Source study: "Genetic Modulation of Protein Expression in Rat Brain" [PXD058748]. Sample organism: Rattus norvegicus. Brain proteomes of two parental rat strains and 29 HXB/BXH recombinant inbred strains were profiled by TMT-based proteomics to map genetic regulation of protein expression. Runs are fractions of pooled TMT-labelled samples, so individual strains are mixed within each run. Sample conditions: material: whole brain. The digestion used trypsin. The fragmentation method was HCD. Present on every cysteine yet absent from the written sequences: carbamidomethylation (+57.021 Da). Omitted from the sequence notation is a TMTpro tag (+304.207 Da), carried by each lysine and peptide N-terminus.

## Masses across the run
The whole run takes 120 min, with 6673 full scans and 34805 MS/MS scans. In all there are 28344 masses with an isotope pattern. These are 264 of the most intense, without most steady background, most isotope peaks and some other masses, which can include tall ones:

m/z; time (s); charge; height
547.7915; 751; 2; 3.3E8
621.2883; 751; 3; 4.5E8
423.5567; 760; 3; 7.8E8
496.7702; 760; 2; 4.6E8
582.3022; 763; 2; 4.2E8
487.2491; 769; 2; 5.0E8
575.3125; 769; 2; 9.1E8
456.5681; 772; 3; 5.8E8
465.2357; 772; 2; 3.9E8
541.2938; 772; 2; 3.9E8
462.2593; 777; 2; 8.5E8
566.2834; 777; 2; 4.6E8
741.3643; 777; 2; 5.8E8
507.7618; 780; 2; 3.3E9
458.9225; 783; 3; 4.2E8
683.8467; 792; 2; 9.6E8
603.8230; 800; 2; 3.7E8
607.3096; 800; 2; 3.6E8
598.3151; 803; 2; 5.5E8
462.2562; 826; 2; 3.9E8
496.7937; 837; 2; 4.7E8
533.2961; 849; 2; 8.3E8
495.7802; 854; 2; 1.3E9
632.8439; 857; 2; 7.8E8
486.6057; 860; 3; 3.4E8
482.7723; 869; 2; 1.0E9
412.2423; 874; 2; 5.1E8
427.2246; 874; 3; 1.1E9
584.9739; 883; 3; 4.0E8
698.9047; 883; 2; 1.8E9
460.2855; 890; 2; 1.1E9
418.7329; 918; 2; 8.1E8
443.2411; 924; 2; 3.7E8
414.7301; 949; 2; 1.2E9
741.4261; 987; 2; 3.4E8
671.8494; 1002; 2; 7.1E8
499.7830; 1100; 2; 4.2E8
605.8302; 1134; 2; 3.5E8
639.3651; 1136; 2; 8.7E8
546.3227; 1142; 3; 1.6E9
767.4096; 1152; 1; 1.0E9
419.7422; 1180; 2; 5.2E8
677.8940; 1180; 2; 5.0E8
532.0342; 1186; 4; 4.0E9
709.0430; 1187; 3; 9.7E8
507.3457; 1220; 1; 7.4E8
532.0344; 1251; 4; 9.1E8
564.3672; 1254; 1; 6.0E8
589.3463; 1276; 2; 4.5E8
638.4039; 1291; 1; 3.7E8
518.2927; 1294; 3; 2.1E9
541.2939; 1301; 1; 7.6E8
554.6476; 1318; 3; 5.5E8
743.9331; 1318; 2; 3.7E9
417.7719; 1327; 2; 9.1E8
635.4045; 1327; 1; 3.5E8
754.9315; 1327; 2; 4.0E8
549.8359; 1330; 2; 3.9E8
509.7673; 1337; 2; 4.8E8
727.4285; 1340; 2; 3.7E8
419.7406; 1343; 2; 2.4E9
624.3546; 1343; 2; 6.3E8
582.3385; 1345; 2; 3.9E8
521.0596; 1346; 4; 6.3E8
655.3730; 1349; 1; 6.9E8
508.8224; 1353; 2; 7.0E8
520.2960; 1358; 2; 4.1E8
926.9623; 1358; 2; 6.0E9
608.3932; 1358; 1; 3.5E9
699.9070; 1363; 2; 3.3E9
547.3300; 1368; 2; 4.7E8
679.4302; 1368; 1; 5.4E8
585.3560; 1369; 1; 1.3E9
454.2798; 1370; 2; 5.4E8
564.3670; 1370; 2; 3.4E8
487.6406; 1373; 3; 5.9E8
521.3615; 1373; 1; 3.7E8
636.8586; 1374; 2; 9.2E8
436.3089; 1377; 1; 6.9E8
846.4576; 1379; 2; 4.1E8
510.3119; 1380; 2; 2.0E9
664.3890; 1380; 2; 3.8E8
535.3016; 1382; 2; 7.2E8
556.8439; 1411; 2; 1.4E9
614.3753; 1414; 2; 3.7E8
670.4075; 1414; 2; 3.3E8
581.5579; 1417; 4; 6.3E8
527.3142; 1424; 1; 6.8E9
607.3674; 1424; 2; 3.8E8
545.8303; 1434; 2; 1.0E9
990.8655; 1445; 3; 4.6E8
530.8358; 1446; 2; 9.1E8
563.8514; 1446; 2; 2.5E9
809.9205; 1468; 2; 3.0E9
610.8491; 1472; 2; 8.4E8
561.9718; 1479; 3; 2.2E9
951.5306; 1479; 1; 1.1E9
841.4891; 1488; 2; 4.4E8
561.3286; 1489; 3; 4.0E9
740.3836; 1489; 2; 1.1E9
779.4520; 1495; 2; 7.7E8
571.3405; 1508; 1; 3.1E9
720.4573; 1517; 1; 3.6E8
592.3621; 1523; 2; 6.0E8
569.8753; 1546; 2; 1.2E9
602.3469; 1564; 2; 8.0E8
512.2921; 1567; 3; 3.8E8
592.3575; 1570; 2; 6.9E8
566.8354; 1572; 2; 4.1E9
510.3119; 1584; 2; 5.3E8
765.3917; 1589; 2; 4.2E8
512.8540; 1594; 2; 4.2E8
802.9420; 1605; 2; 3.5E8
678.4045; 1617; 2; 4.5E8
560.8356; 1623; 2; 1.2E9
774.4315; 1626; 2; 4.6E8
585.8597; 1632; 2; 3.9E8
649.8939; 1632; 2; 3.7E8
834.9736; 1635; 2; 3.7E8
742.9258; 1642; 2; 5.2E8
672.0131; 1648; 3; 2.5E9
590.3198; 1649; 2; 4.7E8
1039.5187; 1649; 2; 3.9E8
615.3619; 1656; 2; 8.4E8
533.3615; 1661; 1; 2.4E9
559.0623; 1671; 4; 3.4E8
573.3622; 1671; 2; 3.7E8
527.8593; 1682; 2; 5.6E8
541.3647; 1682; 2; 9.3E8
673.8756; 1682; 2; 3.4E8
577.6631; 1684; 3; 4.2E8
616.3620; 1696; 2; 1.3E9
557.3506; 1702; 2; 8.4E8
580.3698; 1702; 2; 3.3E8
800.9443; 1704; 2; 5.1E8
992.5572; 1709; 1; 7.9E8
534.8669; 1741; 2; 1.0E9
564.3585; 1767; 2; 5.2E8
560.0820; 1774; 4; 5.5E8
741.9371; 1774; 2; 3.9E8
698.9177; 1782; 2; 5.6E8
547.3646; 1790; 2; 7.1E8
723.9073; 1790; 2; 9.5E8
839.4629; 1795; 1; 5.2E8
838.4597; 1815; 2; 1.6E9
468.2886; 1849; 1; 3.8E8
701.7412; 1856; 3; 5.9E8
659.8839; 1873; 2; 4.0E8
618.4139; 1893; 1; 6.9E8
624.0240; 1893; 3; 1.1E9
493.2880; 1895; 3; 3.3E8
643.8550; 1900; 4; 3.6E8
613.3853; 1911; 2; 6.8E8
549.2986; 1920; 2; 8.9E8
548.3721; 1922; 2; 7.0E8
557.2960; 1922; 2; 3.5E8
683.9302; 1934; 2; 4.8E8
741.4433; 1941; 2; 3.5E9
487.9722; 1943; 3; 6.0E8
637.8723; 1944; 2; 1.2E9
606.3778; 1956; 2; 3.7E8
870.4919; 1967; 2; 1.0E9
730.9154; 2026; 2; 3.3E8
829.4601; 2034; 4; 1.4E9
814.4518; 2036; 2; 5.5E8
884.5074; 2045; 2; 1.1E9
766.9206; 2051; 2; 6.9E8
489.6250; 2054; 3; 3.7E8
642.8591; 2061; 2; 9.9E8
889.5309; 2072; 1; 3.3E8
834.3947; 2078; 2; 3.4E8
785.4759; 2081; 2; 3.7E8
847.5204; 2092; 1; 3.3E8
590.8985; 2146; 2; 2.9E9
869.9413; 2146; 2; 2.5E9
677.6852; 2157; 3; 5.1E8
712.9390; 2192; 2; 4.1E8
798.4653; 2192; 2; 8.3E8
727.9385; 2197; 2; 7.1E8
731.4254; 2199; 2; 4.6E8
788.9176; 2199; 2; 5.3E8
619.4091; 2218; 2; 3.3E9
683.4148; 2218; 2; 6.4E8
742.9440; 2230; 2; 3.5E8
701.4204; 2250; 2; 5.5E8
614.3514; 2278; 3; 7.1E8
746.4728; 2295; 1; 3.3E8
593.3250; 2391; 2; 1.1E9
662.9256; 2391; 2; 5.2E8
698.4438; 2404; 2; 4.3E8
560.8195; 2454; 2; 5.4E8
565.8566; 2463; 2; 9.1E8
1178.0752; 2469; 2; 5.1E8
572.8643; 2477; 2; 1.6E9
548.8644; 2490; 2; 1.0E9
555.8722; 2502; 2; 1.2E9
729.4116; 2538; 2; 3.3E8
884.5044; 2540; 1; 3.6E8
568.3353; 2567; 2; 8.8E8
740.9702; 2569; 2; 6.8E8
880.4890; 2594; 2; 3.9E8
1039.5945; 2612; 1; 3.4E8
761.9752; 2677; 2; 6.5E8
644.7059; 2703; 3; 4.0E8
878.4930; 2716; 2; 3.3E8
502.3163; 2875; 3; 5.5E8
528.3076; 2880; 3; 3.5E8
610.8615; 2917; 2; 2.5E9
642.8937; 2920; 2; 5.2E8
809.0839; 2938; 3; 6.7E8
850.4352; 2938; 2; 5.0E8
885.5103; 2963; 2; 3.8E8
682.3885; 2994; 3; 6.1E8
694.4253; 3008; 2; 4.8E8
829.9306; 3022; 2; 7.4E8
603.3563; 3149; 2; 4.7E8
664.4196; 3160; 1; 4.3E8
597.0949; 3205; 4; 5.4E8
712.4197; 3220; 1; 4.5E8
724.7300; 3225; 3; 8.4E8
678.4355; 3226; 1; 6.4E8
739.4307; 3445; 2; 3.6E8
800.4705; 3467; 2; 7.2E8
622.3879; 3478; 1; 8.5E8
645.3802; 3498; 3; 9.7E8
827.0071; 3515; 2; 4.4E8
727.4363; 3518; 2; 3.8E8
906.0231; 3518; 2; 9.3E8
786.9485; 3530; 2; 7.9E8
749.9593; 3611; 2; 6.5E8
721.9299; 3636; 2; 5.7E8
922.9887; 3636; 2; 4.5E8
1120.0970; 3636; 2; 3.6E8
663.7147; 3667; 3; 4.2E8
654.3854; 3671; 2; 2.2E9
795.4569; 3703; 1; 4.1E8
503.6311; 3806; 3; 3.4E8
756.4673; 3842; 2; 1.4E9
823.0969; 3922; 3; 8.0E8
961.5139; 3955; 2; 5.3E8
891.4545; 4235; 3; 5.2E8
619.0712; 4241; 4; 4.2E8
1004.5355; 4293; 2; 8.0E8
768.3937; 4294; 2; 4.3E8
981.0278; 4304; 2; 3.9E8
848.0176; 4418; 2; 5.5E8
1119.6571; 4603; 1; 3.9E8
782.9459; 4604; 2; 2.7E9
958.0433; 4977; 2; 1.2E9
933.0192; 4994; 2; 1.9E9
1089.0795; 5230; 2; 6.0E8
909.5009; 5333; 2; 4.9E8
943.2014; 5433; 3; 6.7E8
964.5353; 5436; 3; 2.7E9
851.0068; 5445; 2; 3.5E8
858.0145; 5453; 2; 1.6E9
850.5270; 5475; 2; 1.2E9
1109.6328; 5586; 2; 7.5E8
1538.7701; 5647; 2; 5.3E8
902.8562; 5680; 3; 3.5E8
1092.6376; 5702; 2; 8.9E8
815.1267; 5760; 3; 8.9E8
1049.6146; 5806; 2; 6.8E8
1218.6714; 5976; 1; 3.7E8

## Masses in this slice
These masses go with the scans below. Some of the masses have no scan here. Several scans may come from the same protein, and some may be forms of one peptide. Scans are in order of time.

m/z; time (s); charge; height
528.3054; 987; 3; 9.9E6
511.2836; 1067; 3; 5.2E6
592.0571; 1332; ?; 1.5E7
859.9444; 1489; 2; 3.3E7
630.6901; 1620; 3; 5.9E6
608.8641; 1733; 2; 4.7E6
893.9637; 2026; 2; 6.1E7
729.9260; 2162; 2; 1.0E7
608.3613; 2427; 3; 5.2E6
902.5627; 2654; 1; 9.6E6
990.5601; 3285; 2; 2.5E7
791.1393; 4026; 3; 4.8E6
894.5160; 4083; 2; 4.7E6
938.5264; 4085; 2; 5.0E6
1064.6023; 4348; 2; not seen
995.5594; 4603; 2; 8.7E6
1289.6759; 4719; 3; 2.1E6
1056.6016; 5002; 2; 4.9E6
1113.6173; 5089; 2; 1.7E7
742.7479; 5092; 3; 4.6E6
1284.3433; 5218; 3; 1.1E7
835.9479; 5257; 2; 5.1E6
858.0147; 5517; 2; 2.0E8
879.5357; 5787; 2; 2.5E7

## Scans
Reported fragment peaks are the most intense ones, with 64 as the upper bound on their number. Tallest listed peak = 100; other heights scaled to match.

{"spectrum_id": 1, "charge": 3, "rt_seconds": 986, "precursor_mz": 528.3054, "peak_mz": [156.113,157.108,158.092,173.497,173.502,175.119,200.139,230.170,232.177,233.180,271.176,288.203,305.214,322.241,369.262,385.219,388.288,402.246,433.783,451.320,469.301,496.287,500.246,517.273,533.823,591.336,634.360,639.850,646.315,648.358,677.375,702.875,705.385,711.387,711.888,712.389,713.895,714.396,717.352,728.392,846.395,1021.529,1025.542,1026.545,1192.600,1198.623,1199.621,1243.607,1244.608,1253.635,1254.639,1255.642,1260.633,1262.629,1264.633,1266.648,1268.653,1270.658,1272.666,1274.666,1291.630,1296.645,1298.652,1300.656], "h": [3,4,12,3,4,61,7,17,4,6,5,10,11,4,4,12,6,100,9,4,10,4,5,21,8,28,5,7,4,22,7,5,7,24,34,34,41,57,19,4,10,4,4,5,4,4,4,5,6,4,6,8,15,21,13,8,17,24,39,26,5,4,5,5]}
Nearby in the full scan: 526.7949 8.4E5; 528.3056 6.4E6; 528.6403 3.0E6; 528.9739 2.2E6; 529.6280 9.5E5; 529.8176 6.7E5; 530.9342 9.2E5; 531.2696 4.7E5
Ions assigned: 175.119 is y1 +R; 288.203 is y2 +L; 402.246 is y3 +N; 517.273 is y4 +D; 646.315 is y5 +E; 717.352 is y6 +A; 846.395 is y7 +E; 369.262 is b1^2 +K; 433.783 is b2^2 +E; 469.301 is b3^2 +A; 533.823 is b4^2 +E; 591.336 is b5^2 +D; 648.358 is b6^2 +N; 157.108 is y1-18; 158.092 is y1-17; 271.176 is y2-17; 385.219 is y3-17; 500.246 is y4-17; 639.850 is b6-17^2; 305.214 is tag ion
Candidate: KEAEDNLR
Probability correct: 90%
Close rivals: KEAEDNIR (10%)
The I/L forms fit the peaks equally well.
From: Asparagine--tRNA ligase, cytoplasmic (Nars1, F1LPV0)

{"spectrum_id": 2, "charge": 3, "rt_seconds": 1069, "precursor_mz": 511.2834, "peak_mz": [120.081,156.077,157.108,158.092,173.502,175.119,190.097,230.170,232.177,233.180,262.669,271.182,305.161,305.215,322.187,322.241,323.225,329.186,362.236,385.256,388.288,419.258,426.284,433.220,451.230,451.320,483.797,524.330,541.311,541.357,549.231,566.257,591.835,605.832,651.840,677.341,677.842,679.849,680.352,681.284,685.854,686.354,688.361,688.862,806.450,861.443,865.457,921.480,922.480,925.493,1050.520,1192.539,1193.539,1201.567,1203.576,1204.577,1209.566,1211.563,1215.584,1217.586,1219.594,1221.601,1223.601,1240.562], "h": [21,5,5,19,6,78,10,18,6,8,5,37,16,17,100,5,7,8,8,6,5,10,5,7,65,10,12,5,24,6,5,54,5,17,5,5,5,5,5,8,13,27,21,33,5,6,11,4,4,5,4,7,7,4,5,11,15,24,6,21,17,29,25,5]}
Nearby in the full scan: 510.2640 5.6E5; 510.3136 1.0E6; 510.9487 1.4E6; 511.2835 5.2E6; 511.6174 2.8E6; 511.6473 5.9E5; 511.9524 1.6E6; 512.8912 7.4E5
Ions assigned: 175.119 is y1 +R; 322.187 is y2 +F; 451.230 is y3 +E; 566.257 is y4 +D; 681.284 is y5 +D; 419.258 is b1 +N; 426.284 is b2^2 +K; 483.797 is b3^2 +D; 541.311 is b4^2 +D; 605.832 is b5^2 +E; 157.108 is y1-18; 158.092 is y1-17; 305.161 is y2-17; 433.220 is y3-18; 549.231 is y4-17; 120.081 is imm. F; 305.215 is tag ion
Candidate: NKDDEFR
Probability correct: 99%
Close rivals: -
From: GDP-Man:Man(3)GlcNAc(2)-PP-Dol alpha-1,2-mannosyltransferase (Alg11, A6IW88)

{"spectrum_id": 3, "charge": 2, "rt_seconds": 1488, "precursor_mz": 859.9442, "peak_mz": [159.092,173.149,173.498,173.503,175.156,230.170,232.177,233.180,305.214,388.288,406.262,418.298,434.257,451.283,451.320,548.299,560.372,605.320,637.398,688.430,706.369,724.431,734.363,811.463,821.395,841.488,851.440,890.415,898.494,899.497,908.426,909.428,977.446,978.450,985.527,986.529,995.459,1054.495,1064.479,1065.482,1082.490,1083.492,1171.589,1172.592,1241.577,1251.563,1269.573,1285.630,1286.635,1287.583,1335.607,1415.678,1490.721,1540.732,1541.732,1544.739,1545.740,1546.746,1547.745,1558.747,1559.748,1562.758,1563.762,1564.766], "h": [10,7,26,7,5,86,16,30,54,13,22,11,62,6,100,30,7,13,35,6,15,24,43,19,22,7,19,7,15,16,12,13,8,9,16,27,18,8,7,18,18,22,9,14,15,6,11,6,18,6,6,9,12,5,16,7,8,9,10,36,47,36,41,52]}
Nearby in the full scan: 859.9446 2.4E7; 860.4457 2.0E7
Ions assigned: 451.320 is y1 +K; 637.398 is y2 +W; 724.431 is y3 +S; 811.463 is y4 +S; 898.494 is y5 +S; 985.527 is y6 +S; 1171.589 is y8 +GE; 1285.630 is y9 +N; 434.257 is b1 +E; 548.299 is b2 +N; 605.320 is b3 +G; 734.363 is b4 +E; 821.395 is b5 +S; 908.426 is b6 +S; 995.459 is b7 +S; 1082.490 is b8 +S; 890.415 is b6-18; 977.446 is b7-18; 1064.479 is b8-18; 406.262 is a1; 706.369 is a4; 1054.495 is a8; 159.092 is imm. W; 305.214 is tag ion; 899.497 is y5+i; 909.428 is b6+i; 978.450 is b7-18+i; 1083.492 is b8+i
Candidate: ENGESSSSWK
Probability correct: 99%
Close rivals: -
From: calcium/calmodulin-dependent protein kinase (Camk1d, A6JLY7)

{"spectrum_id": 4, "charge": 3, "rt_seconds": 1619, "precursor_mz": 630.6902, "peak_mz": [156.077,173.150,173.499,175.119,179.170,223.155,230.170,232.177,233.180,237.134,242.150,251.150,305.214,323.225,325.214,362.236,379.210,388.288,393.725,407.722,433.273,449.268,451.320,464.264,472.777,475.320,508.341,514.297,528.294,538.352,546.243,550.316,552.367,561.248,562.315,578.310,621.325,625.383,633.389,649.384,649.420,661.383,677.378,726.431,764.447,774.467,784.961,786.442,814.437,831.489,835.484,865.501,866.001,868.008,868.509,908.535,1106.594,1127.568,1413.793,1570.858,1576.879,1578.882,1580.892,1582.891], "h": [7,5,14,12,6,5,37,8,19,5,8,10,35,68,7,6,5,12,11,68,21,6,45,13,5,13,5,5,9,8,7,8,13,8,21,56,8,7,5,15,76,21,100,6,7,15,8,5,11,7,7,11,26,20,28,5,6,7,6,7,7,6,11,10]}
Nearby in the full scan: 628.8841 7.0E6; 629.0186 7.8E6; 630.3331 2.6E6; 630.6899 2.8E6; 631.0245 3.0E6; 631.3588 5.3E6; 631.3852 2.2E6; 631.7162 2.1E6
Ions assigned: 451.320 is y1 +K; 552.367 is y2 +T; 649.420 is y3 +P; 325.214 is y3^2; 764.447 is y4 +D; 835.484 is y5 +A; 362.236 is b1 +G; 449.268 is b2 +S; 578.310 is b3 +E; 677.378 is b4 +V; 814.437 is b5 +H; 407.722 is b5^2; 464.264 is b6^2 +L; 528.294 is b7^2 +Q; 621.325 is b9^2 +AD; 550.316 is a3; 649.384 is a4; 786.442 is a5; 223.155 is internal-HL-28; 237.134 is internal-VH; 242.150 is internal-LQ; 251.150 is internal-HL; 379.210 is internal-HLQ; 305.214 is tag ion
Candidate: GSEVHLQADPTK
Probability correct: 99%
Close rivals: -
From: Pre-mRNA-splicing factor SLU7 (Slu7, Q80ZG5)

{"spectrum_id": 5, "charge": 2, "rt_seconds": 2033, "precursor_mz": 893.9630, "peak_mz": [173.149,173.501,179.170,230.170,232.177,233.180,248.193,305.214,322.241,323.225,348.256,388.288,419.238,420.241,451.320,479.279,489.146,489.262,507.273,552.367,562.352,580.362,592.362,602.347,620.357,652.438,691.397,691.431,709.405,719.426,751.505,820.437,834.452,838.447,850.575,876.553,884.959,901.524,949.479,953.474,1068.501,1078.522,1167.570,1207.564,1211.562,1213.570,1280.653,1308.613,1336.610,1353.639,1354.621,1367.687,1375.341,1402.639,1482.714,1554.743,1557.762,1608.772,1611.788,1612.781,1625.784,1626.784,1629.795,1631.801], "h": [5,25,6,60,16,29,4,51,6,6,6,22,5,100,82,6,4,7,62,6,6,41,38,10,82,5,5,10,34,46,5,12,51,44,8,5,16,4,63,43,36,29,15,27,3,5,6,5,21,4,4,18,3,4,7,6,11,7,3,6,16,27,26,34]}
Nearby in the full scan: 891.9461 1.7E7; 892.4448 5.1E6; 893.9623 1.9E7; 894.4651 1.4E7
Ions assigned: 451.320 is y1 +K; 580.362 is y2 +E; 709.405 is y3 +E; 838.447 is y4 +E; 953.474 is y5 +D; 1068.501 is y6 +D; 1167.570 is y7 +V; 1280.653 is y8 +L; 1367.687 is y9 +S; 420.241 is b1 +D; 507.273 is b2 +S; 620.357 is b3 +L; 719.426 is b4 +V; 834.452 is b5 +D; 949.479 is b6 +D; 1078.522 is b7 +E; 1207.564 is b8 +E; 1336.610 is b9 +E; 562.352 is y2-18; 691.397 is y3-18; 820.437 is y4-18; 489.262 is b2-18; 602.347 is b3-18; 479.279 is a2; 592.362 is a3; 691.431 is a4; 1308.613 is a9; 884.959 is p-18^2; 489.146 is internal-DDEE; 305.214 is tag ion
Candidate: DSLVDDEEEK
Probability correct: 99%
Close rivals: -
From: Thioredoxin-related transmembrane protein 4 (Tmx4, G3V912)

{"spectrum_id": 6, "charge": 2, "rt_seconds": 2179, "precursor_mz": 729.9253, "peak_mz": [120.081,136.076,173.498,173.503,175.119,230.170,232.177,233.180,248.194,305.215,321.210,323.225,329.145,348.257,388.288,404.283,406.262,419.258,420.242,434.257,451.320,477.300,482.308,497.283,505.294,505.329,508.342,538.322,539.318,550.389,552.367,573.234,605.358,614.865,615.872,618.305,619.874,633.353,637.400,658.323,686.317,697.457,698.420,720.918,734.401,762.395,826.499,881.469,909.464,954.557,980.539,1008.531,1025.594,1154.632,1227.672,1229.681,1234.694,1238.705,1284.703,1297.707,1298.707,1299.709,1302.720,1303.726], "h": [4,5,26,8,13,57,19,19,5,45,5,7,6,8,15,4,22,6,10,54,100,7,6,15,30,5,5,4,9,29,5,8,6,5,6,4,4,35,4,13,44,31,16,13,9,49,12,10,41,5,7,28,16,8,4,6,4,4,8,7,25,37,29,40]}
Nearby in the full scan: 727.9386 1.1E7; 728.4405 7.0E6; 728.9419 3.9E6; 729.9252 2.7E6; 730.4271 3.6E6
Ions assigned: 451.320 is y1 +K; 550.389 is y2 +V; 697.457 is y3 +F; 826.499 is y4 +E; 954.557 is y5 +Q; 1025.594 is y6 +A; 434.257 is b1 +E; 505.294 is b2 +A; 633.353 is b3 +Q; 762.395 is b4 +E; 909.464 is b5 +F; 1008.531 is b6 +V; 406.262 is a1; 477.300 is a2; 605.358 is a3; 734.401 is a4; 881.469 is a5; 980.539 is a6; 720.918 is p-18^2; 329.145 is internal-AQE; 120.081 is imm. F; 305.215 is tag ion
Candidate: EAQEFVK
Probability correct: 99%
Close rivals: -
From: BAI1-associated protein 3 (Baiap3, F1LVS1)

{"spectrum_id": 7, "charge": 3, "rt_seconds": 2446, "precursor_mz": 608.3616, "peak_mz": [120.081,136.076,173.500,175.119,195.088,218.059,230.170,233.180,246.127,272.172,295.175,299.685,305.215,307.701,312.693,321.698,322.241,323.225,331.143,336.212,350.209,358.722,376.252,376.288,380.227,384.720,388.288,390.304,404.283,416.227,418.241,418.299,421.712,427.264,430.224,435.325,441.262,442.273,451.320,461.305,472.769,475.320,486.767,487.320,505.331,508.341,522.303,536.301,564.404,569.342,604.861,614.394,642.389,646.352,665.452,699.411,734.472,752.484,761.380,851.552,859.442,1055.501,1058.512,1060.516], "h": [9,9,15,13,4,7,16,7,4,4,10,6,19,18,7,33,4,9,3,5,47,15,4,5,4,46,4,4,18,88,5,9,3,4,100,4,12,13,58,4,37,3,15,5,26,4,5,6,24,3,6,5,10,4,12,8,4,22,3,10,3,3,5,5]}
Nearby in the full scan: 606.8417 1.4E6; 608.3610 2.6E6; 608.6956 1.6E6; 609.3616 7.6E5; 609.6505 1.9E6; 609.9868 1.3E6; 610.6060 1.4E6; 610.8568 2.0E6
Ions assigned: 451.320 is y1 +K; 564.404 is y2 +I; 665.452 is y3 +T; 752.484 is y4 +S; 851.552 is y5 +V; 404.283 is b1 +V; 505.331 is b2 +T; 642.389 is b3 +H; 321.698 is b3^2; 699.411 is b4 +G; 350.209 is b4^2; 859.442 is b5 +C; 430.224 is b5^2; 486.767 is b6^2 +I; 536.301 is b7^2 +V; 734.472 is y4-18; 487.320 is b2-18; 312.693 is b3-18^2; 376.288 is a1; 614.394 is a3; 195.088 is internal-HG; 218.059 is internal-GC; 331.143 is internal-GCI; 305.215 is tag ion
Candidate: VTHGCIVSTIK
Probability correct: 99%
Close rivals: -
From: Sarcolemmal membrane-associated protein (Slmap, A0A8I5ZPF2)

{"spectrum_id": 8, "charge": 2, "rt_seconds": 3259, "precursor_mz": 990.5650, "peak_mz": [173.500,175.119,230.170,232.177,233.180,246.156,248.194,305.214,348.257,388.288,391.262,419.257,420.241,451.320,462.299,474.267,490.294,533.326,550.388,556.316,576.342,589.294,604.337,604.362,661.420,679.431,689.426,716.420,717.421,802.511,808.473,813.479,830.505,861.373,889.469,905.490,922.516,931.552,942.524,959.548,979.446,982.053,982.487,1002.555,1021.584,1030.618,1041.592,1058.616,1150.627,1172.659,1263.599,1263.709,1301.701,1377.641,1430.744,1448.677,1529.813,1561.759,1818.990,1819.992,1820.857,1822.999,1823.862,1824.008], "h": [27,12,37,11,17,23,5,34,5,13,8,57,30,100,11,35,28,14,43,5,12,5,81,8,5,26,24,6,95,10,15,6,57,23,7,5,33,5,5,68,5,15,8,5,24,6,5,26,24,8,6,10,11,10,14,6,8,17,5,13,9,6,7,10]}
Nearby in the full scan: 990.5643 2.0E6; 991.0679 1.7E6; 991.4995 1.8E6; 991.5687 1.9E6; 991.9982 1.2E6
Ions assigned: 451.320 is y1 +K; 550.388 is y2 +V; 679.431 is y3 +E; 808.473 is y4 +E; 922.516 is y5 +N; 1021.584 is y6 +V; 1150.627 is y7 +E; 1263.709 is y8 +I; 419.257 is b1 +N; 490.294 is b2 +A; 604.337 is b3 +N; 717.421 is b4 +L; 830.505 is b5 +I; 959.548 is b6 +E; 1058.616 is b7 +V; 1172.659 is b8 +N; 1301.701 is b9 +E; 1430.744 is b10 +E; 1529.813 is b11 +V; 661.420 is y3-18; 905.490 is y5-17; 813.479 is b5-17; 942.524 is b6-17; 1041.592 is b7-17; 391.262 is a1; 462.299 is a2; 576.342 is a3; 689.426 is a4; 802.511 is a5; 931.552 is a6; 1030.618 is a7; 982.053 is p-17^2; 305.214 is tag ion
Candidate: NANLIEVNEEVK
Probability correct: 99%
Close rivals: -
From: Similar to CG14980-PB, isoform CRA_a (RGD1306410, A6K1I5)

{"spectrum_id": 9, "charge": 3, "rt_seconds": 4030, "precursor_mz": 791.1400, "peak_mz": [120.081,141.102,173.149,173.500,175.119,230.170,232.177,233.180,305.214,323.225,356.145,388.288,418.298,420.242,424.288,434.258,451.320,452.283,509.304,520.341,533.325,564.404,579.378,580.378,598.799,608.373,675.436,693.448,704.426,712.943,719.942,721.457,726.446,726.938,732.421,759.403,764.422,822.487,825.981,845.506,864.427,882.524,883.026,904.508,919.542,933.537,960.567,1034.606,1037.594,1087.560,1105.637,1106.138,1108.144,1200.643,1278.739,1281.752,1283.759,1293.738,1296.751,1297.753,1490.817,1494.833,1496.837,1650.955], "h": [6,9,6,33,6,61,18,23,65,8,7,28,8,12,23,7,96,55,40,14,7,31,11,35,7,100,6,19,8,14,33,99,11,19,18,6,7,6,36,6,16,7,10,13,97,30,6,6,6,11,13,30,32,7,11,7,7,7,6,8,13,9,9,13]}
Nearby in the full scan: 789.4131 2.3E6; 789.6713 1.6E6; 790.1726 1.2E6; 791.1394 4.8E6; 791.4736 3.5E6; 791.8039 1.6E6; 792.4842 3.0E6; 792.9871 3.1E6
Ions assigned: 451.320 is y1 +K; 564.404 is y2 +I; 693.448 is y3 +E; 822.487 is y4 +E; 919.542 is y5 +P; 719.942 is y7^2 +SK; 1650.955 is y9 +PD; 825.981 is y9^2; 882.524 is y10^2 +L; 960.567 is y12^2 +GV; 452.283 is b1 +F; 509.304 is b2 +G; 608.373 is b3 +V; 721.457 is b4 +L; 933.537 is b6 +PD; 726.938 is b8^2 +SK; 904.508 is b11^2 +PEE; 675.436 is y3-18; 424.288 is a1; 580.378 is a3; 356.145 is internal-PEE; 520.341 is internal-SK; 732.421 is internal-PDSK; 120.081 is imm. F; 305.214 is tag ion; 883.026 is y10^2+i
Candidate: FGVLPDSKPEEIK
Probability correct: 99%
Close rivals: -
From: Nuclear pore complex protein Nup153 (Nup153, P49791)

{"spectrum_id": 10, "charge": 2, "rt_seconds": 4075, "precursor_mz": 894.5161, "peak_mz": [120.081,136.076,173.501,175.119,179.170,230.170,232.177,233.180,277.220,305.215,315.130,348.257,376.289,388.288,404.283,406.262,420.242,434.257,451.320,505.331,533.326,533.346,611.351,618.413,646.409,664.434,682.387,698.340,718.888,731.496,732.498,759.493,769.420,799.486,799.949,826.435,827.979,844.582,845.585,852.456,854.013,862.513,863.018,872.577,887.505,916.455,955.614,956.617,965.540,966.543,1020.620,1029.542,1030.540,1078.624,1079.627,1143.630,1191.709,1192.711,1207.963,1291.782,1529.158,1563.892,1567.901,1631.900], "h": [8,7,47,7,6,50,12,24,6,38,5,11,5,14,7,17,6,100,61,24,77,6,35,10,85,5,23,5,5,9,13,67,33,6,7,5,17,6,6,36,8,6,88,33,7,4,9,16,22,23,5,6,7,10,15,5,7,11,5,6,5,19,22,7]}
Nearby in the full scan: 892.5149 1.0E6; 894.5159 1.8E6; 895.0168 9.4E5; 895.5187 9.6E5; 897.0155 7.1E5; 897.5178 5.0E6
Ions assigned: 451.320 is y1 +K; 611.351 is y2 +C; 682.387 is y3 +A; 769.420 is y4 +S; 916.455 is y5 +M(ox); 1029.542 is y6 +L; 434.257 is b1 +E; 533.326 is b2 +V; 646.409 is b3 +L; 759.493 is b4 +L; 872.577 is b5 +L; 852.456 is y5-64; 965.540 is y6-64; 1078.624 is y7-64; 1191.709 is y8-64; 955.614 is b6-64; 406.262 is a1; 505.331 is a2; 618.413 is a3; 731.496 is a4; 844.582 is a5; 862.513 is p-64^2; 305.215 is tag ion; 845.585 is a5+i; 966.543 is y6-64+i; 1030.540 is y6+i
Candidate: EVLLLM(ox)SACK
Probability correct: 99%
Close rivals: -
From: Synaptoporin (Synpr, P22831)

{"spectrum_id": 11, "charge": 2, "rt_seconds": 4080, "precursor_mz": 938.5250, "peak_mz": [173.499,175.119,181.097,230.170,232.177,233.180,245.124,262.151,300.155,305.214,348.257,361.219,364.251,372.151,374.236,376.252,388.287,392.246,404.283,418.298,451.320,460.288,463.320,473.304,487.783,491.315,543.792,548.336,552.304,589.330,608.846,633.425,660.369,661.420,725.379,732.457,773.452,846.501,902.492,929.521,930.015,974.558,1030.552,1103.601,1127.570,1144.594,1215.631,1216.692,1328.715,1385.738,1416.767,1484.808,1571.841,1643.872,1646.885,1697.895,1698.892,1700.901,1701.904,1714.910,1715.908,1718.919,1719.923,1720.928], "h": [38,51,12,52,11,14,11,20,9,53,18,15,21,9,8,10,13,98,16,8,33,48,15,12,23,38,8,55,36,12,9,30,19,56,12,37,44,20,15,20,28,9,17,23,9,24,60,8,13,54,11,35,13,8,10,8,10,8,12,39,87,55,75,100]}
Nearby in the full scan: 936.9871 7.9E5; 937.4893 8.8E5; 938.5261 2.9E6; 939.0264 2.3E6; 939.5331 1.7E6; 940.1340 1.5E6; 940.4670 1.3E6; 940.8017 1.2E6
Ions assigned: 175.119 is y1 +R; 262.151 is y2 +S; 361.219 is y3 +V; 460.288 is y4 +V; 589.330 is y5 +E; 660.369 is y6 +A; 773.452 is y7 +L; 902.492 is y8 +E; 1030.552 is y9 +Q; 1144.594 is y10 +N; 1215.631 is y11 +A; 1328.715 is y12 +I; 1385.738 is y13 +G; 1484.808 is y14 +V; 392.246 is b1 +S; 491.315 is b2 +V; 548.336 is b3 +G; 661.420 is b4 +I; 732.457 is b5 +A; 846.501 is b6 +N; 974.558 is b7 +Q; 1103.601 is b8 +E; 1216.692 is b9 +L; 1416.767 is b11 +AE; 245.124 is y2-17; 1127.570 is y10-17; 473.304 is b2-18; 364.251 is a1; 463.320 is a2; 633.425 is a4; 929.521 is p-18^2; 930.015 is p-17^2; 300.155 is internal-AEV; 372.151 is internal-NQE; 305.214 is tag ion
Candidate: SVGIANQELAEVVSR
Probability correct: 50%
Close rivals: SVGLANQELAEVVSR (50%)
The I/L forms fit the peaks equally well.
From: Arginase-2, mitochondrial (Arg2, O08701)

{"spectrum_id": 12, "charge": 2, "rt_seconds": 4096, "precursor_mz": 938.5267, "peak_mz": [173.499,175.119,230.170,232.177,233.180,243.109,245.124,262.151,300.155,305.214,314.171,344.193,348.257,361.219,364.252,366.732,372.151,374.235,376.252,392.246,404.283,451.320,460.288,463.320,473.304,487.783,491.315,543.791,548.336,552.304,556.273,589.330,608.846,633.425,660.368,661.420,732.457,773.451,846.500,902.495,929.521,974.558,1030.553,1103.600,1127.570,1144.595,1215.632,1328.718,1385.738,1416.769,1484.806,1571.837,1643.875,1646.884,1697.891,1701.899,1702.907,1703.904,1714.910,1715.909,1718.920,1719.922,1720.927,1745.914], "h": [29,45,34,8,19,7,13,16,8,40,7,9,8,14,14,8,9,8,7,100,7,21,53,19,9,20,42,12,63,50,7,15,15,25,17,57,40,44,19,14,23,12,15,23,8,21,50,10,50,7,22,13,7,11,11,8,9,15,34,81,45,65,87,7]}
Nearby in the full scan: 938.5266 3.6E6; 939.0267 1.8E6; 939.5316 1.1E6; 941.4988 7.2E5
Ions assigned: 175.119 is y1 +R; 262.151 is y2 +S; 361.219 is y3 +V; 460.288 is y4 +V; 589.330 is y5 +E; 660.368 is y6 +A; 773.451 is y7 +L; 902.495 is y8 +E; 1030.553 is y9 +Q; 1144.595 is y10 +N; 1215.632 is y11 +A; 1328.718 is y12 +I; 1385.738 is y13 +G; 1484.806 is y14 +V; 392.246 is b1 +S; 491.315 is b2 +V; 548.336 is b3 +G; 661.420 is b4 +I; 732.457 is b5 +A; 846.500 is b6 +N; 974.558 is b7 +Q; 1103.600 is b8 +E; 1416.769 is b11 +LAE; 245.124 is y2-17; 344.193 is y3-17; 1127.570 is y10-17; 473.304 is b2-18; 364.252 is a1; 463.320 is a2; 633.425 is a4; 929.521 is p-18^2; 243.109 is internal-NQ; 300.155 is internal-AEV; 314.171 is internal-ELA; 372.151 is internal-NQE; 305.214 is tag ion
Candidate: SVGIANQELAEVVSR
Probability correct: 50%
Close rivals: SVGLANQELAEVVSR (50%)
The I/L forms fit the peaks equally well.
From: Arginase-2, mitochondrial (Arg2, O08701)

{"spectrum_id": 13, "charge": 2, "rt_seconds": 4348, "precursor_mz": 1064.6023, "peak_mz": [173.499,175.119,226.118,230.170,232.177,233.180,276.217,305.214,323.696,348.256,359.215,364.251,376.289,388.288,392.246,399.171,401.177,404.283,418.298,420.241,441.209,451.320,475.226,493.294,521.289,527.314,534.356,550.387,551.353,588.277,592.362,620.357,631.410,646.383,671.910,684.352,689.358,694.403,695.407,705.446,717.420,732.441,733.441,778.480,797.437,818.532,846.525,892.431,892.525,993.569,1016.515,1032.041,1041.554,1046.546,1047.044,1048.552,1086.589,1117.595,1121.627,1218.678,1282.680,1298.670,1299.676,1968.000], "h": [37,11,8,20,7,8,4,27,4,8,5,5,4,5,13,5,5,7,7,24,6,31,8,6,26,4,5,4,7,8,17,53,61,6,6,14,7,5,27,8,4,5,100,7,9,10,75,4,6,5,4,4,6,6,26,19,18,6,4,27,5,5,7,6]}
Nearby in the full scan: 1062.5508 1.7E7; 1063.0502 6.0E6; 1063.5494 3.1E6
Ions assigned: 451.320 is y1 +K; 695.407 is y3 +PM(ox); 1282.680 is y8; 420.241 is b1 +D; 521.289 is b2 +T; 620.357 is b3 +V; 733.441 is b4 +L; 846.525 is b5 +L; 534.356 is y2-64; 631.410 is y3-64; 778.480 is y4-64; 892.525 is y5-64; 993.569 is y6-64; 1121.627 is y7-64; 1218.678 is y8-64; 392.246 is a1; 493.294 is a2; 592.362 is a3; 705.446 is a4; 818.532 is a5; 226.118 is internal-PQ; 441.209 is internal-PQTN; 588.277 is internal-PQTNF; 305.214 is tag ion
Candidate: DTVLLPQTNFPM(ox)K
Probability correct: 99%
Close rivals: -
From: Isoleucine--tRNA ligase, mitochondrial (Iars2, A0A0G2K261)

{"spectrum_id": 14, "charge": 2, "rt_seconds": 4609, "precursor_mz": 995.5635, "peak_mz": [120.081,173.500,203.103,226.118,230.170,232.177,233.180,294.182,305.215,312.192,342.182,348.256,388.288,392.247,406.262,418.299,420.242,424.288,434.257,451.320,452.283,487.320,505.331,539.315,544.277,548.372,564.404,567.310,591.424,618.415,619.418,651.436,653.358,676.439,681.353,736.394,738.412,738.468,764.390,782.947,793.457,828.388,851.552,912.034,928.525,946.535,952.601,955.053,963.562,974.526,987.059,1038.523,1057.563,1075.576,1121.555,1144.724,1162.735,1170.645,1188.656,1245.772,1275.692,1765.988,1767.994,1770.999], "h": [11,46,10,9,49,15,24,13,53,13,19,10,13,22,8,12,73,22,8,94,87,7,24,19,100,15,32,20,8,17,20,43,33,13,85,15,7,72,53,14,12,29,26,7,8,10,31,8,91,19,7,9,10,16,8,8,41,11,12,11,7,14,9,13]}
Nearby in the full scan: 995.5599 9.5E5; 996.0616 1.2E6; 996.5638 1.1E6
Ions assigned: 451.320 is y1 +K; 564.404 is y2 +L; 651.436 is y3 +S; 738.468 is y4 +S; 851.552 is y5 +I; 952.601 is y6 +T; 1162.735 is y8 +PL; 420.242 is b1 +D; 567.310 is b2 +F; 681.353 is b3 +N; 828.388 is b4 +M(ox); 1038.523 is b6 +PL; 1144.724 is y8-18; 1245.772 is y9-64; 764.390 is b4-64; 974.526 is b6-64; 1075.576 is b7-64; 1121.555 is b7-18; 1188.656 is b8-64; 1275.692 is b9-64; 392.247 is a1; 539.315 is a2; 653.358 is a3; 963.562 is p-64^2; 294.182 is internal-PLT-18; 312.192 is internal-PLT; 120.081 is imm. F; 305.215 is tag ion
Candidate: DFNM(ox)PLTISSLK
Probability correct: 99%
Close rivals: -
From: PDZ and LIM domain protein 5 (Pdlim5, Q62920)

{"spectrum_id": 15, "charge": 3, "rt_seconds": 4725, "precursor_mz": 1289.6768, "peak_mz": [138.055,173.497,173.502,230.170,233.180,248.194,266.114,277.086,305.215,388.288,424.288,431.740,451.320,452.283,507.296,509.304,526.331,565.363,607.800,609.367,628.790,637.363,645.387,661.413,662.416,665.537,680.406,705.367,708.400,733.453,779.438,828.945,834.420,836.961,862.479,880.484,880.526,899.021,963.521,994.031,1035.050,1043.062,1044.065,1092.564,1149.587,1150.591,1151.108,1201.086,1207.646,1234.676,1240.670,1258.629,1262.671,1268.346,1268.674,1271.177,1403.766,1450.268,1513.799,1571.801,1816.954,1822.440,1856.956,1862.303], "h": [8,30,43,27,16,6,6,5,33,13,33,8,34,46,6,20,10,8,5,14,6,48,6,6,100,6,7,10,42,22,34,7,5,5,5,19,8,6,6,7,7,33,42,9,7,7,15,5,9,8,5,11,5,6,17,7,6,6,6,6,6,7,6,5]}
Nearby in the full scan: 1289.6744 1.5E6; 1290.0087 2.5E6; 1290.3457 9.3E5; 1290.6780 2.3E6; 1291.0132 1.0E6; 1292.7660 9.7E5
Ions assigned: 451.320 is y1 +K; 565.363 is y2 +N; 662.416 is y3 +P; 733.453 is y4 +A; 880.526 is y5 +F; 1234.676 is y9; 836.961 is y13^2; 1043.062 is y17^2; 1271.177 is y23^2; 452.283 is b1 +F; 509.304 is b2 +G; 637.363 is b3 +Q; 708.400 is b4 +A; 779.438 is b5 +A; 880.484 is b6 +T; 645.387 is y3-17; 1262.671 is y23-17^2; 1571.801 is y29-17^2; 862.479 is b6-18; 963.521 is b7-64; 1092.564 is b8-64; 1149.587 is b9-64; 424.288 is a1; 609.367 is a3; 680.406 is a4; 1268.346 is p-64^3; 277.086 is internal-M(ox)E; 305.215 is tag ion; 1150.591 is b9-64+i; 1268.674 is p-64^3+i
Candidate: FGQAATM(ox)EGIGAIGGTPPAFNRPAPGAEFAPNK
Probability correct: 99%
Close rivals: -
From: Non-POU domain-containing octamer-binding protein (Nono, Q5FVM4)

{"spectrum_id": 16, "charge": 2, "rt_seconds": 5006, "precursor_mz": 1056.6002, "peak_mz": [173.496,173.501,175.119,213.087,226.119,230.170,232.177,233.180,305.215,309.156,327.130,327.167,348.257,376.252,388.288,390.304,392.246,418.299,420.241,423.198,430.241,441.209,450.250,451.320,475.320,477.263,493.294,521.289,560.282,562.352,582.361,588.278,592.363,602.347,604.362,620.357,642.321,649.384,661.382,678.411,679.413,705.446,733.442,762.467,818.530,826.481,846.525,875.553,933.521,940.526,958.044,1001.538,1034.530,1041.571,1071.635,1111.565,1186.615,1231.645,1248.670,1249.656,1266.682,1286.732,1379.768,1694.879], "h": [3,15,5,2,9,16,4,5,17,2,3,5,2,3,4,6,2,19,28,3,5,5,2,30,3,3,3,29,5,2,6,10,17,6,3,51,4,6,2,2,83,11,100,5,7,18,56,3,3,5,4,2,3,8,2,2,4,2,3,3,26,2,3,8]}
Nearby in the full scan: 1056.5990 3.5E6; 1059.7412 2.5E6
Compared with scan 13, the neutral mass is about 16.00 Da lighter. Shared peaks include that scan's b1, b2, b3, b4, b5 and y1. Shifted by that mass: that scan's y3 to 679.413, y8 to 1266.682.
Ions assigned: 451.320 is y1 +K; 582.361 is y2 +M; 679.413 is y3 +P; 826.481 is y4 +F; 940.526 is y5 +N; 1041.571 is y6 +T; 1266.682 is y8 +PQ; 1379.768 is y9 +L; 420.241 is b1 +D; 521.289 is b2 +T; 620.357 is b3 +V; 733.442 is b4 +L; 846.525 is b5 +L; 1071.635 is b7 +PQ; 1286.732 is b9 +TN; 1248.670 is y8-18; 1249.656 is y8-17; 602.347 is b3-18; 392.246 is a1; 493.294 is a2; 592.363 is a3; 705.446 is a4; 818.530 is a5; 226.119 is internal-PQ; 309.156 is internal-PQT-18; 327.167 is internal-PQT; 441.209 is internal-PQTN; 588.278 is internal-PQTNF; 305.215 is tag ion
Candidate: DTVLLPQTNFPMK
Probability correct: 99%
Close rivals: -
From: Isoleucine--tRNA ligase, mitochondrial (Iars2, A0A0G2K261)

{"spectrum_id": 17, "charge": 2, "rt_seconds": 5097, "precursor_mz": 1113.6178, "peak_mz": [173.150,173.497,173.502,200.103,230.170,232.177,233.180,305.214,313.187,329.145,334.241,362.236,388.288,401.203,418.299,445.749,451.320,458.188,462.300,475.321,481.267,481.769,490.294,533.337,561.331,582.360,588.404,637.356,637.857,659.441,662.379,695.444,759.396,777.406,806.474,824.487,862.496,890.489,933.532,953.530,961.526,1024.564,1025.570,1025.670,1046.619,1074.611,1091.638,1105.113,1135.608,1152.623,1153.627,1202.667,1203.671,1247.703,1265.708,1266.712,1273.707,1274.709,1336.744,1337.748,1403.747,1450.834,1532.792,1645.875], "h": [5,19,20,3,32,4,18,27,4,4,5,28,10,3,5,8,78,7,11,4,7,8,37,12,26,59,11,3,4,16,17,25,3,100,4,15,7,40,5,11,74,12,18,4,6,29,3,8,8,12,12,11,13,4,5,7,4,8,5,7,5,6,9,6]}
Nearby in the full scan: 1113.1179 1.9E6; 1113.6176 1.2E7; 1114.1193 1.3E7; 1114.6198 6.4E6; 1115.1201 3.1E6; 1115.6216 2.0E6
Ions assigned: 451.320 is y1 +K; 582.360 is y2 +M; 695.444 is y3 +I; 824.487 is y4 +E; 953.530 is y5 +E; 1024.564 is y6 +A; 1152.623 is y7 +Q; 1265.708 is y8 +I; 1336.744 is y9 +A; 362.236 is b1 +G; 490.294 is b2 +Q; 561.331 is b3 +A; 662.379 is b4 +T; 777.406 is b5 +D; 890.489 is b6 +I; 961.526 is b7 +A; 1074.611 is b8 +I; 1202.667 is b9 +Q; 1273.707 is b10 +A; 806.474 is y4-18; 1135.608 is y7-17; 1247.703 is y8-18; 759.396 is b5-18; 334.241 is a1; 462.300 is a2; 533.337 is a3; 862.496 is a6; 933.532 is a7; 1046.619 is a8; 1105.113 is p-17^2; 200.103 is internal-QA; 313.187 is internal-AIQ; 329.145 is internal-QAE; 401.203 is internal-ATDI; 458.188 is internal-QAEE; 305.214 is tag ion; 1153.627 is y7+i; 1203.671 is b9+i; 1266.712 is y8+i; 1337.748 is y9+i
Candidate: GQATDIAIQAEEIMK
Probability correct: 99%
Close rivals: -
From: ATP-dependent Clp protease proteolytic subunit (Clpp, A6KQT9)

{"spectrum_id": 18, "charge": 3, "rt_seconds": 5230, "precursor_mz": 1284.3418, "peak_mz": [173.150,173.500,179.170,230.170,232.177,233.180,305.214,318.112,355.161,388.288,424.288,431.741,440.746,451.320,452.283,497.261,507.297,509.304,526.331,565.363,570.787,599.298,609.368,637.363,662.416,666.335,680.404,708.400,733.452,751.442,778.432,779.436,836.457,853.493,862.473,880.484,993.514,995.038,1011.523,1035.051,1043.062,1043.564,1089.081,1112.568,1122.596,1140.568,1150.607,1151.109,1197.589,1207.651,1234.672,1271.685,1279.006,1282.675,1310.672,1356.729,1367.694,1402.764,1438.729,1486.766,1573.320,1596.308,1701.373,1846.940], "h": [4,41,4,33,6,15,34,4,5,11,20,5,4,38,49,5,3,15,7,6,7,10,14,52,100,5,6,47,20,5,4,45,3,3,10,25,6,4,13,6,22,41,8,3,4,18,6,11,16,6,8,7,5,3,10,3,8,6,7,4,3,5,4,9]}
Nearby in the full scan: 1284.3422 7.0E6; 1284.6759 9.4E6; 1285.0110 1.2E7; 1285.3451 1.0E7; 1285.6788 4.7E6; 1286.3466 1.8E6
Relative to scan 15, this peptide measures about 16.01 Da lighter. The peaks in common include scan 15's b5, b6, y1, y2, y3, y4, y9 and y17^2.
Ions assigned: 451.320 is y1 +K; 565.363 is y2 +N; 662.416 is y3 +P; 733.452 is y4 +A; 1234.672 is y9; 1402.764 is y11 +PA; 1043.062 is y17^2; 1150.607 is y20^2 +GGT; 452.283 is b1 +F; 509.304 is b2 +G; 637.363 is b3 +Q; 708.400 is b4 +A; 779.436 is b5 +A; 880.484 is b6 +T; 1011.523 is b7 +M; 1140.568 is b8 +E; 1197.589 is b9 +G; 1310.672 is b10 +I; 1367.694 is b11 +G; 1438.729 is b12 +A; 862.473 is b6-18; 993.514 is b7-18; 1846.940 is b17-17; 424.288 is a1; 609.368 is a3; 680.404 is a4; 751.442 is a5; 1112.568 is a8; 1282.675 is a10; 318.112 is internal-MEG; 355.161 is internal-PGAE; 305.214 is tag ion; 1043.564 is y17^2+i; 1151.109 is y20^2+i
Candidate: FGQAATMEGIGAIGGTPPAFNRPAPGAEFAPNK
Probability correct: 99%
Close rivals: -
From: Non-POU domain-containing octamer-binding protein (Nono, Q5FVM4)

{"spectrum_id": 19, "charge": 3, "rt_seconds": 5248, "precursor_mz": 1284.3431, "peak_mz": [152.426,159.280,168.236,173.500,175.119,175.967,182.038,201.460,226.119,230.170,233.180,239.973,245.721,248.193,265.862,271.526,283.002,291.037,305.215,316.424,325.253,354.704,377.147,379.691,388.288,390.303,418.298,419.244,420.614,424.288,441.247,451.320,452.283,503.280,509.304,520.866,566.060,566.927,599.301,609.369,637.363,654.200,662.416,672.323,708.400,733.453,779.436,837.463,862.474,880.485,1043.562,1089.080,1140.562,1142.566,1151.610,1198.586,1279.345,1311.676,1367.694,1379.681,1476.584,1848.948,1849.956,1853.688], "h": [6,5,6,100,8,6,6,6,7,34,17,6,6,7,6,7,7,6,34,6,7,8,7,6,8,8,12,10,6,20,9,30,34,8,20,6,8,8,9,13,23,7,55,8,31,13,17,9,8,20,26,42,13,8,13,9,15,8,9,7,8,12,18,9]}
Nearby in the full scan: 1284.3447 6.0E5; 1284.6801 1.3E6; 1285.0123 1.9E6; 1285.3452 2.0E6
The same precursor as scan 18 and at about the same time. Recurring here: that scan's b4, b5, b6, b8, b11, y1, y3 and y4.
Ions assigned: 451.320 is y1 +K; 662.416 is y3 +PN; 733.453 is y4 +A; 452.283 is b1 +F; 509.304 is b2 +G; 637.363 is b3 +Q; 708.400 is b4 +A; 779.436 is b5 +A; 880.485 is b6 +T; 1140.562 is b8 +ME; 1367.694 is b11 +GIG; 862.474 is b6-18; 424.288 is a1; 609.369 is a3; 226.119 is internal-APG; 305.215 is tag ion
Candidate: FGQAATMEGIGAIGGTPPAFNRPAPGAEFAPNK
Probability correct: 90%
Close rivals: -
From: Non-POU domain-containing octamer-binding protein (Nono, Q5FVM4)

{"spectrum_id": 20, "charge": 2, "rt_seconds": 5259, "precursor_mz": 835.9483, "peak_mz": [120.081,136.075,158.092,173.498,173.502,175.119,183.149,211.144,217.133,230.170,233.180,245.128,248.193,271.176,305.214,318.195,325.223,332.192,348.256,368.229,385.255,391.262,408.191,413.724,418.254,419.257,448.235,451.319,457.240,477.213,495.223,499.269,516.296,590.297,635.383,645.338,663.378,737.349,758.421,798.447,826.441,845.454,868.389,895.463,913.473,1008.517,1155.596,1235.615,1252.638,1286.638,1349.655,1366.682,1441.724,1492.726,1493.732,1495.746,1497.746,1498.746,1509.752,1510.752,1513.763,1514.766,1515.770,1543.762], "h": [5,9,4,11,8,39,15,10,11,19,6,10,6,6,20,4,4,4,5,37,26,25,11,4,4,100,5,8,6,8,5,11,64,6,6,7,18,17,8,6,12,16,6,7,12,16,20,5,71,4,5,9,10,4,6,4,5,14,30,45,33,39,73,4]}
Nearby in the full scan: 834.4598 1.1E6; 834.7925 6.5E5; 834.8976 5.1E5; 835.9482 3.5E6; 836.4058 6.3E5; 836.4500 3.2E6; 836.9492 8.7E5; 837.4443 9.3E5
Ions assigned: 175.119 is y1 +R; 385.255 is y3 +PI; 516.296 is y4 +M; 645.338 is y5 +E; 758.421 is y6 +L; 845.454 is y7 +S; 1008.517 is y8 +Y; 1252.638 is y10 +PF; 419.257 is b1 +N; 663.378 is b3 +PF; 826.441 is b4 +Y; 913.473 is b5 +S; 1155.596 is b7 +LE; 1286.638 is b8 +M; 158.092 is y1-17; 271.176 is y2-17; 368.229 is y3-17; 499.269 is y4-17; 1235.615 is y10-17; 895.463 is b5-18; 391.262 is a1; 635.383 is a3; 798.447 is a4; 183.149 is internal-PI-28; 211.144 is internal-PI; 217.133 is internal-PF-28; 245.128 is internal-PF; 408.191 is internal-PFY; 495.223 is internal-PFYS; 737.349 is internal-PFYSLE; 120.081 is imm. F; 136.075 is imm. Y; 305.214 is tag ion
Candidate: NPFYSLEMPIR
Probability correct: 99%
Close rivals: -
From: Trafficking protein particle complex subunit (Trappc4, A0A0G2JSL2)

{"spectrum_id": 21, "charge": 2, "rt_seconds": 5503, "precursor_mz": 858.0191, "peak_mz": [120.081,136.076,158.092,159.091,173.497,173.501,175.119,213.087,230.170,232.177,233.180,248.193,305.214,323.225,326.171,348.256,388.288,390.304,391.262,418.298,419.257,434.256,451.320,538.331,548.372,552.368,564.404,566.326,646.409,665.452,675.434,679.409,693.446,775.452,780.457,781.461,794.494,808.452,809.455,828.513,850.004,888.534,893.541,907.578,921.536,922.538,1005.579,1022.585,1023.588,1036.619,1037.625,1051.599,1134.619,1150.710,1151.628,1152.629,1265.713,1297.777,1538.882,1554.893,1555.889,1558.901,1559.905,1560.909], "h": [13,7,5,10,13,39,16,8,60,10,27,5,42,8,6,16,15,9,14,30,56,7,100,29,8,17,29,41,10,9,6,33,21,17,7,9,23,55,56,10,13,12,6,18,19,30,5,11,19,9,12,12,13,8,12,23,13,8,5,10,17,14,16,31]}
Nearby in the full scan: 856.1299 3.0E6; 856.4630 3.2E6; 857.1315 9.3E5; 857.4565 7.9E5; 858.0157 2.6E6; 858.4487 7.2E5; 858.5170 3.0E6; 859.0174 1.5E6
Ions assigned: 451.320 is y1 +K; 564.404 is y2 +L; 693.446 is y3 +E; 794.494 is y4 +T; 907.578 is y5 +L; 1036.619 is y6 +E; 419.257 is b1 +N; 566.326 is b2 +F; 679.409 is b3 +L; 808.452 is b4 +E; 921.536 is b5 +L; 1022.585 is b6 +T; 1151.628 is b7 +E; 675.434 is y3-18; 391.262 is a1; 538.331 is a2; 780.457 is a4; 893.541 is a5; 120.081 is imm. F; 305.214 is tag ion; 809.455 is b4+i
Candidate: NFLELTELK
Probability correct: 99%
Close rivals: -
From: V-type proton ATPase 116 kDa subunit a 1 (Atp6v0a1, P25286)

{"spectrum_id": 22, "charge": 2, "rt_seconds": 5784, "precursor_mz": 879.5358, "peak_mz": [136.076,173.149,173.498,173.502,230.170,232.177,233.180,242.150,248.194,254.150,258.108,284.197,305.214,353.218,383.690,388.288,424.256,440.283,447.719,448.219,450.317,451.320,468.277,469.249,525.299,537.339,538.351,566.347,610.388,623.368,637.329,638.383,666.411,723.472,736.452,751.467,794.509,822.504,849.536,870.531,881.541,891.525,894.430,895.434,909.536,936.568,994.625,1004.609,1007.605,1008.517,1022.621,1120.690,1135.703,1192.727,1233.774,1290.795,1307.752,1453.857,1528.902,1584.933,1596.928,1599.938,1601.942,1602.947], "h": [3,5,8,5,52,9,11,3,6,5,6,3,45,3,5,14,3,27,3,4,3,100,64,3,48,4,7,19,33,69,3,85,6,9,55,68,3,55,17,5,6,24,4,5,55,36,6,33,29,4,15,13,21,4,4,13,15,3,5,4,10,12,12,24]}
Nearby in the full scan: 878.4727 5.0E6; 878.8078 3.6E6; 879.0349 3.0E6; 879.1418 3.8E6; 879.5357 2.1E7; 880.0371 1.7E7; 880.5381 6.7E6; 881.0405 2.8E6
Ions assigned: 451.320 is y1 +K; 566.347 is y2 +D; 623.368 is y3 +G; 736.452 is y4 +L; 849.536 is y5 +I; 936.568 is y6 +S; 1007.605 is y7 +A; 1120.690 is y8 +L; 1233.774 is y9 +L; 1290.795 is y10 +G; 468.277 is b1 +Y; 525.299 is b2 +G; 638.383 is b3 +L; 751.467 is b4 +L; 822.504 is b5 +A; 909.536 is b6 +S; 1022.621 is b7 +I; 1135.703 is b8 +L; 1192.727 is b9 +G; 1307.752 is b10 +D; 891.525 is b6-18; 1004.609 is b7-18; 440.283 is a1; 610.388 is a3; 723.472 is a4; 794.509 is a5; 881.541 is a6; 994.625 is a7; 870.531 is p-18^2; 284.197 is internal-GLL; 136.076 is imm. Y; 305.214 is tag ion
Candidate: YGLLASILGDK
Probability correct: 99%
Close rivals: -
From: NADH dehydrogenase [ubiquinone] 1 alpha subcomplex subunit 10, mitochondrial (Ndufa10, Q561S0)

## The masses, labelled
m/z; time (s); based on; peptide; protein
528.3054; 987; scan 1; KEAEDNLR; Nars1
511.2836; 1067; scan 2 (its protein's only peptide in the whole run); NKDDEFR; Alg11 (rests on one peptide)
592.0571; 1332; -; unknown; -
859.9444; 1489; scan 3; ENGESSSSWK; Camk1d
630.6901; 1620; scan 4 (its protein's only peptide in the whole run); GSEVHLQADPTK; Slu7 (rests on one peptide)
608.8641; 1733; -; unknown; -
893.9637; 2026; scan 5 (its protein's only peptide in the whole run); DSLVDDEEEK; Tmx4 (rests on one peptide)
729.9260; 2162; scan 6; EAQEFVK; Baiap3
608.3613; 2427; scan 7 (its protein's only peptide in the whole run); VTHGCIVSTIK; Slmap (rests on one peptide)
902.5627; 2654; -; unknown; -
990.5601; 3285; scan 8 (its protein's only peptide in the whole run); NANLIEVNEEVK; Similar to CG14980-PB, isoform CRA_a (A6K1I5) (rests on one peptide)
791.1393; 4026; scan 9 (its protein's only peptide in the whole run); FGVLPDSKPEEIK; Nup153 (rests on one peptide)
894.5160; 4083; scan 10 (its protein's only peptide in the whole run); EVLLLM(ox)SACK; Synpr (rests on one peptide)
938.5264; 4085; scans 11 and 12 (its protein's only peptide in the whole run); SVGIANQELAEVVSR (I or L uncertain); Arg2 (rests on one peptide)
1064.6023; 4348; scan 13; DTVLLPQTNFPM(ox)K; Iars2
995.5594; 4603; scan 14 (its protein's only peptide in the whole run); DFNM(ox)PLTISSLK; Pdlim5 (rests on one peptide)
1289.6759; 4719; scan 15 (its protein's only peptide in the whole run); FGQAATM(ox)EGIGAIGGTPPAFNRPAPGAEFAPNK; Nono (rests on one peptide)
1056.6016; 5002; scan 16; DTVLLPQTNFPMK; Iars2
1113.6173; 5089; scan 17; GQATDIAIQAEEIMK; Clpp
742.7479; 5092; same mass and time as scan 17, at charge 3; GQATDIAIQAEEIMK; Clpp
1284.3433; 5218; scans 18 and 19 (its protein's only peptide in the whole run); FGQAATMEGIGAIGGTPPAFNRPAPGAEFAPNK; Nono (rests on one peptide)
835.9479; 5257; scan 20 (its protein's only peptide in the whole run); NPFYSLEMPIR; Trappc4 (rests on one peptide)
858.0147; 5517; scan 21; NFLELTELK; Atp6v0a1
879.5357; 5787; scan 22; YGLLASILGDK; Ndufa10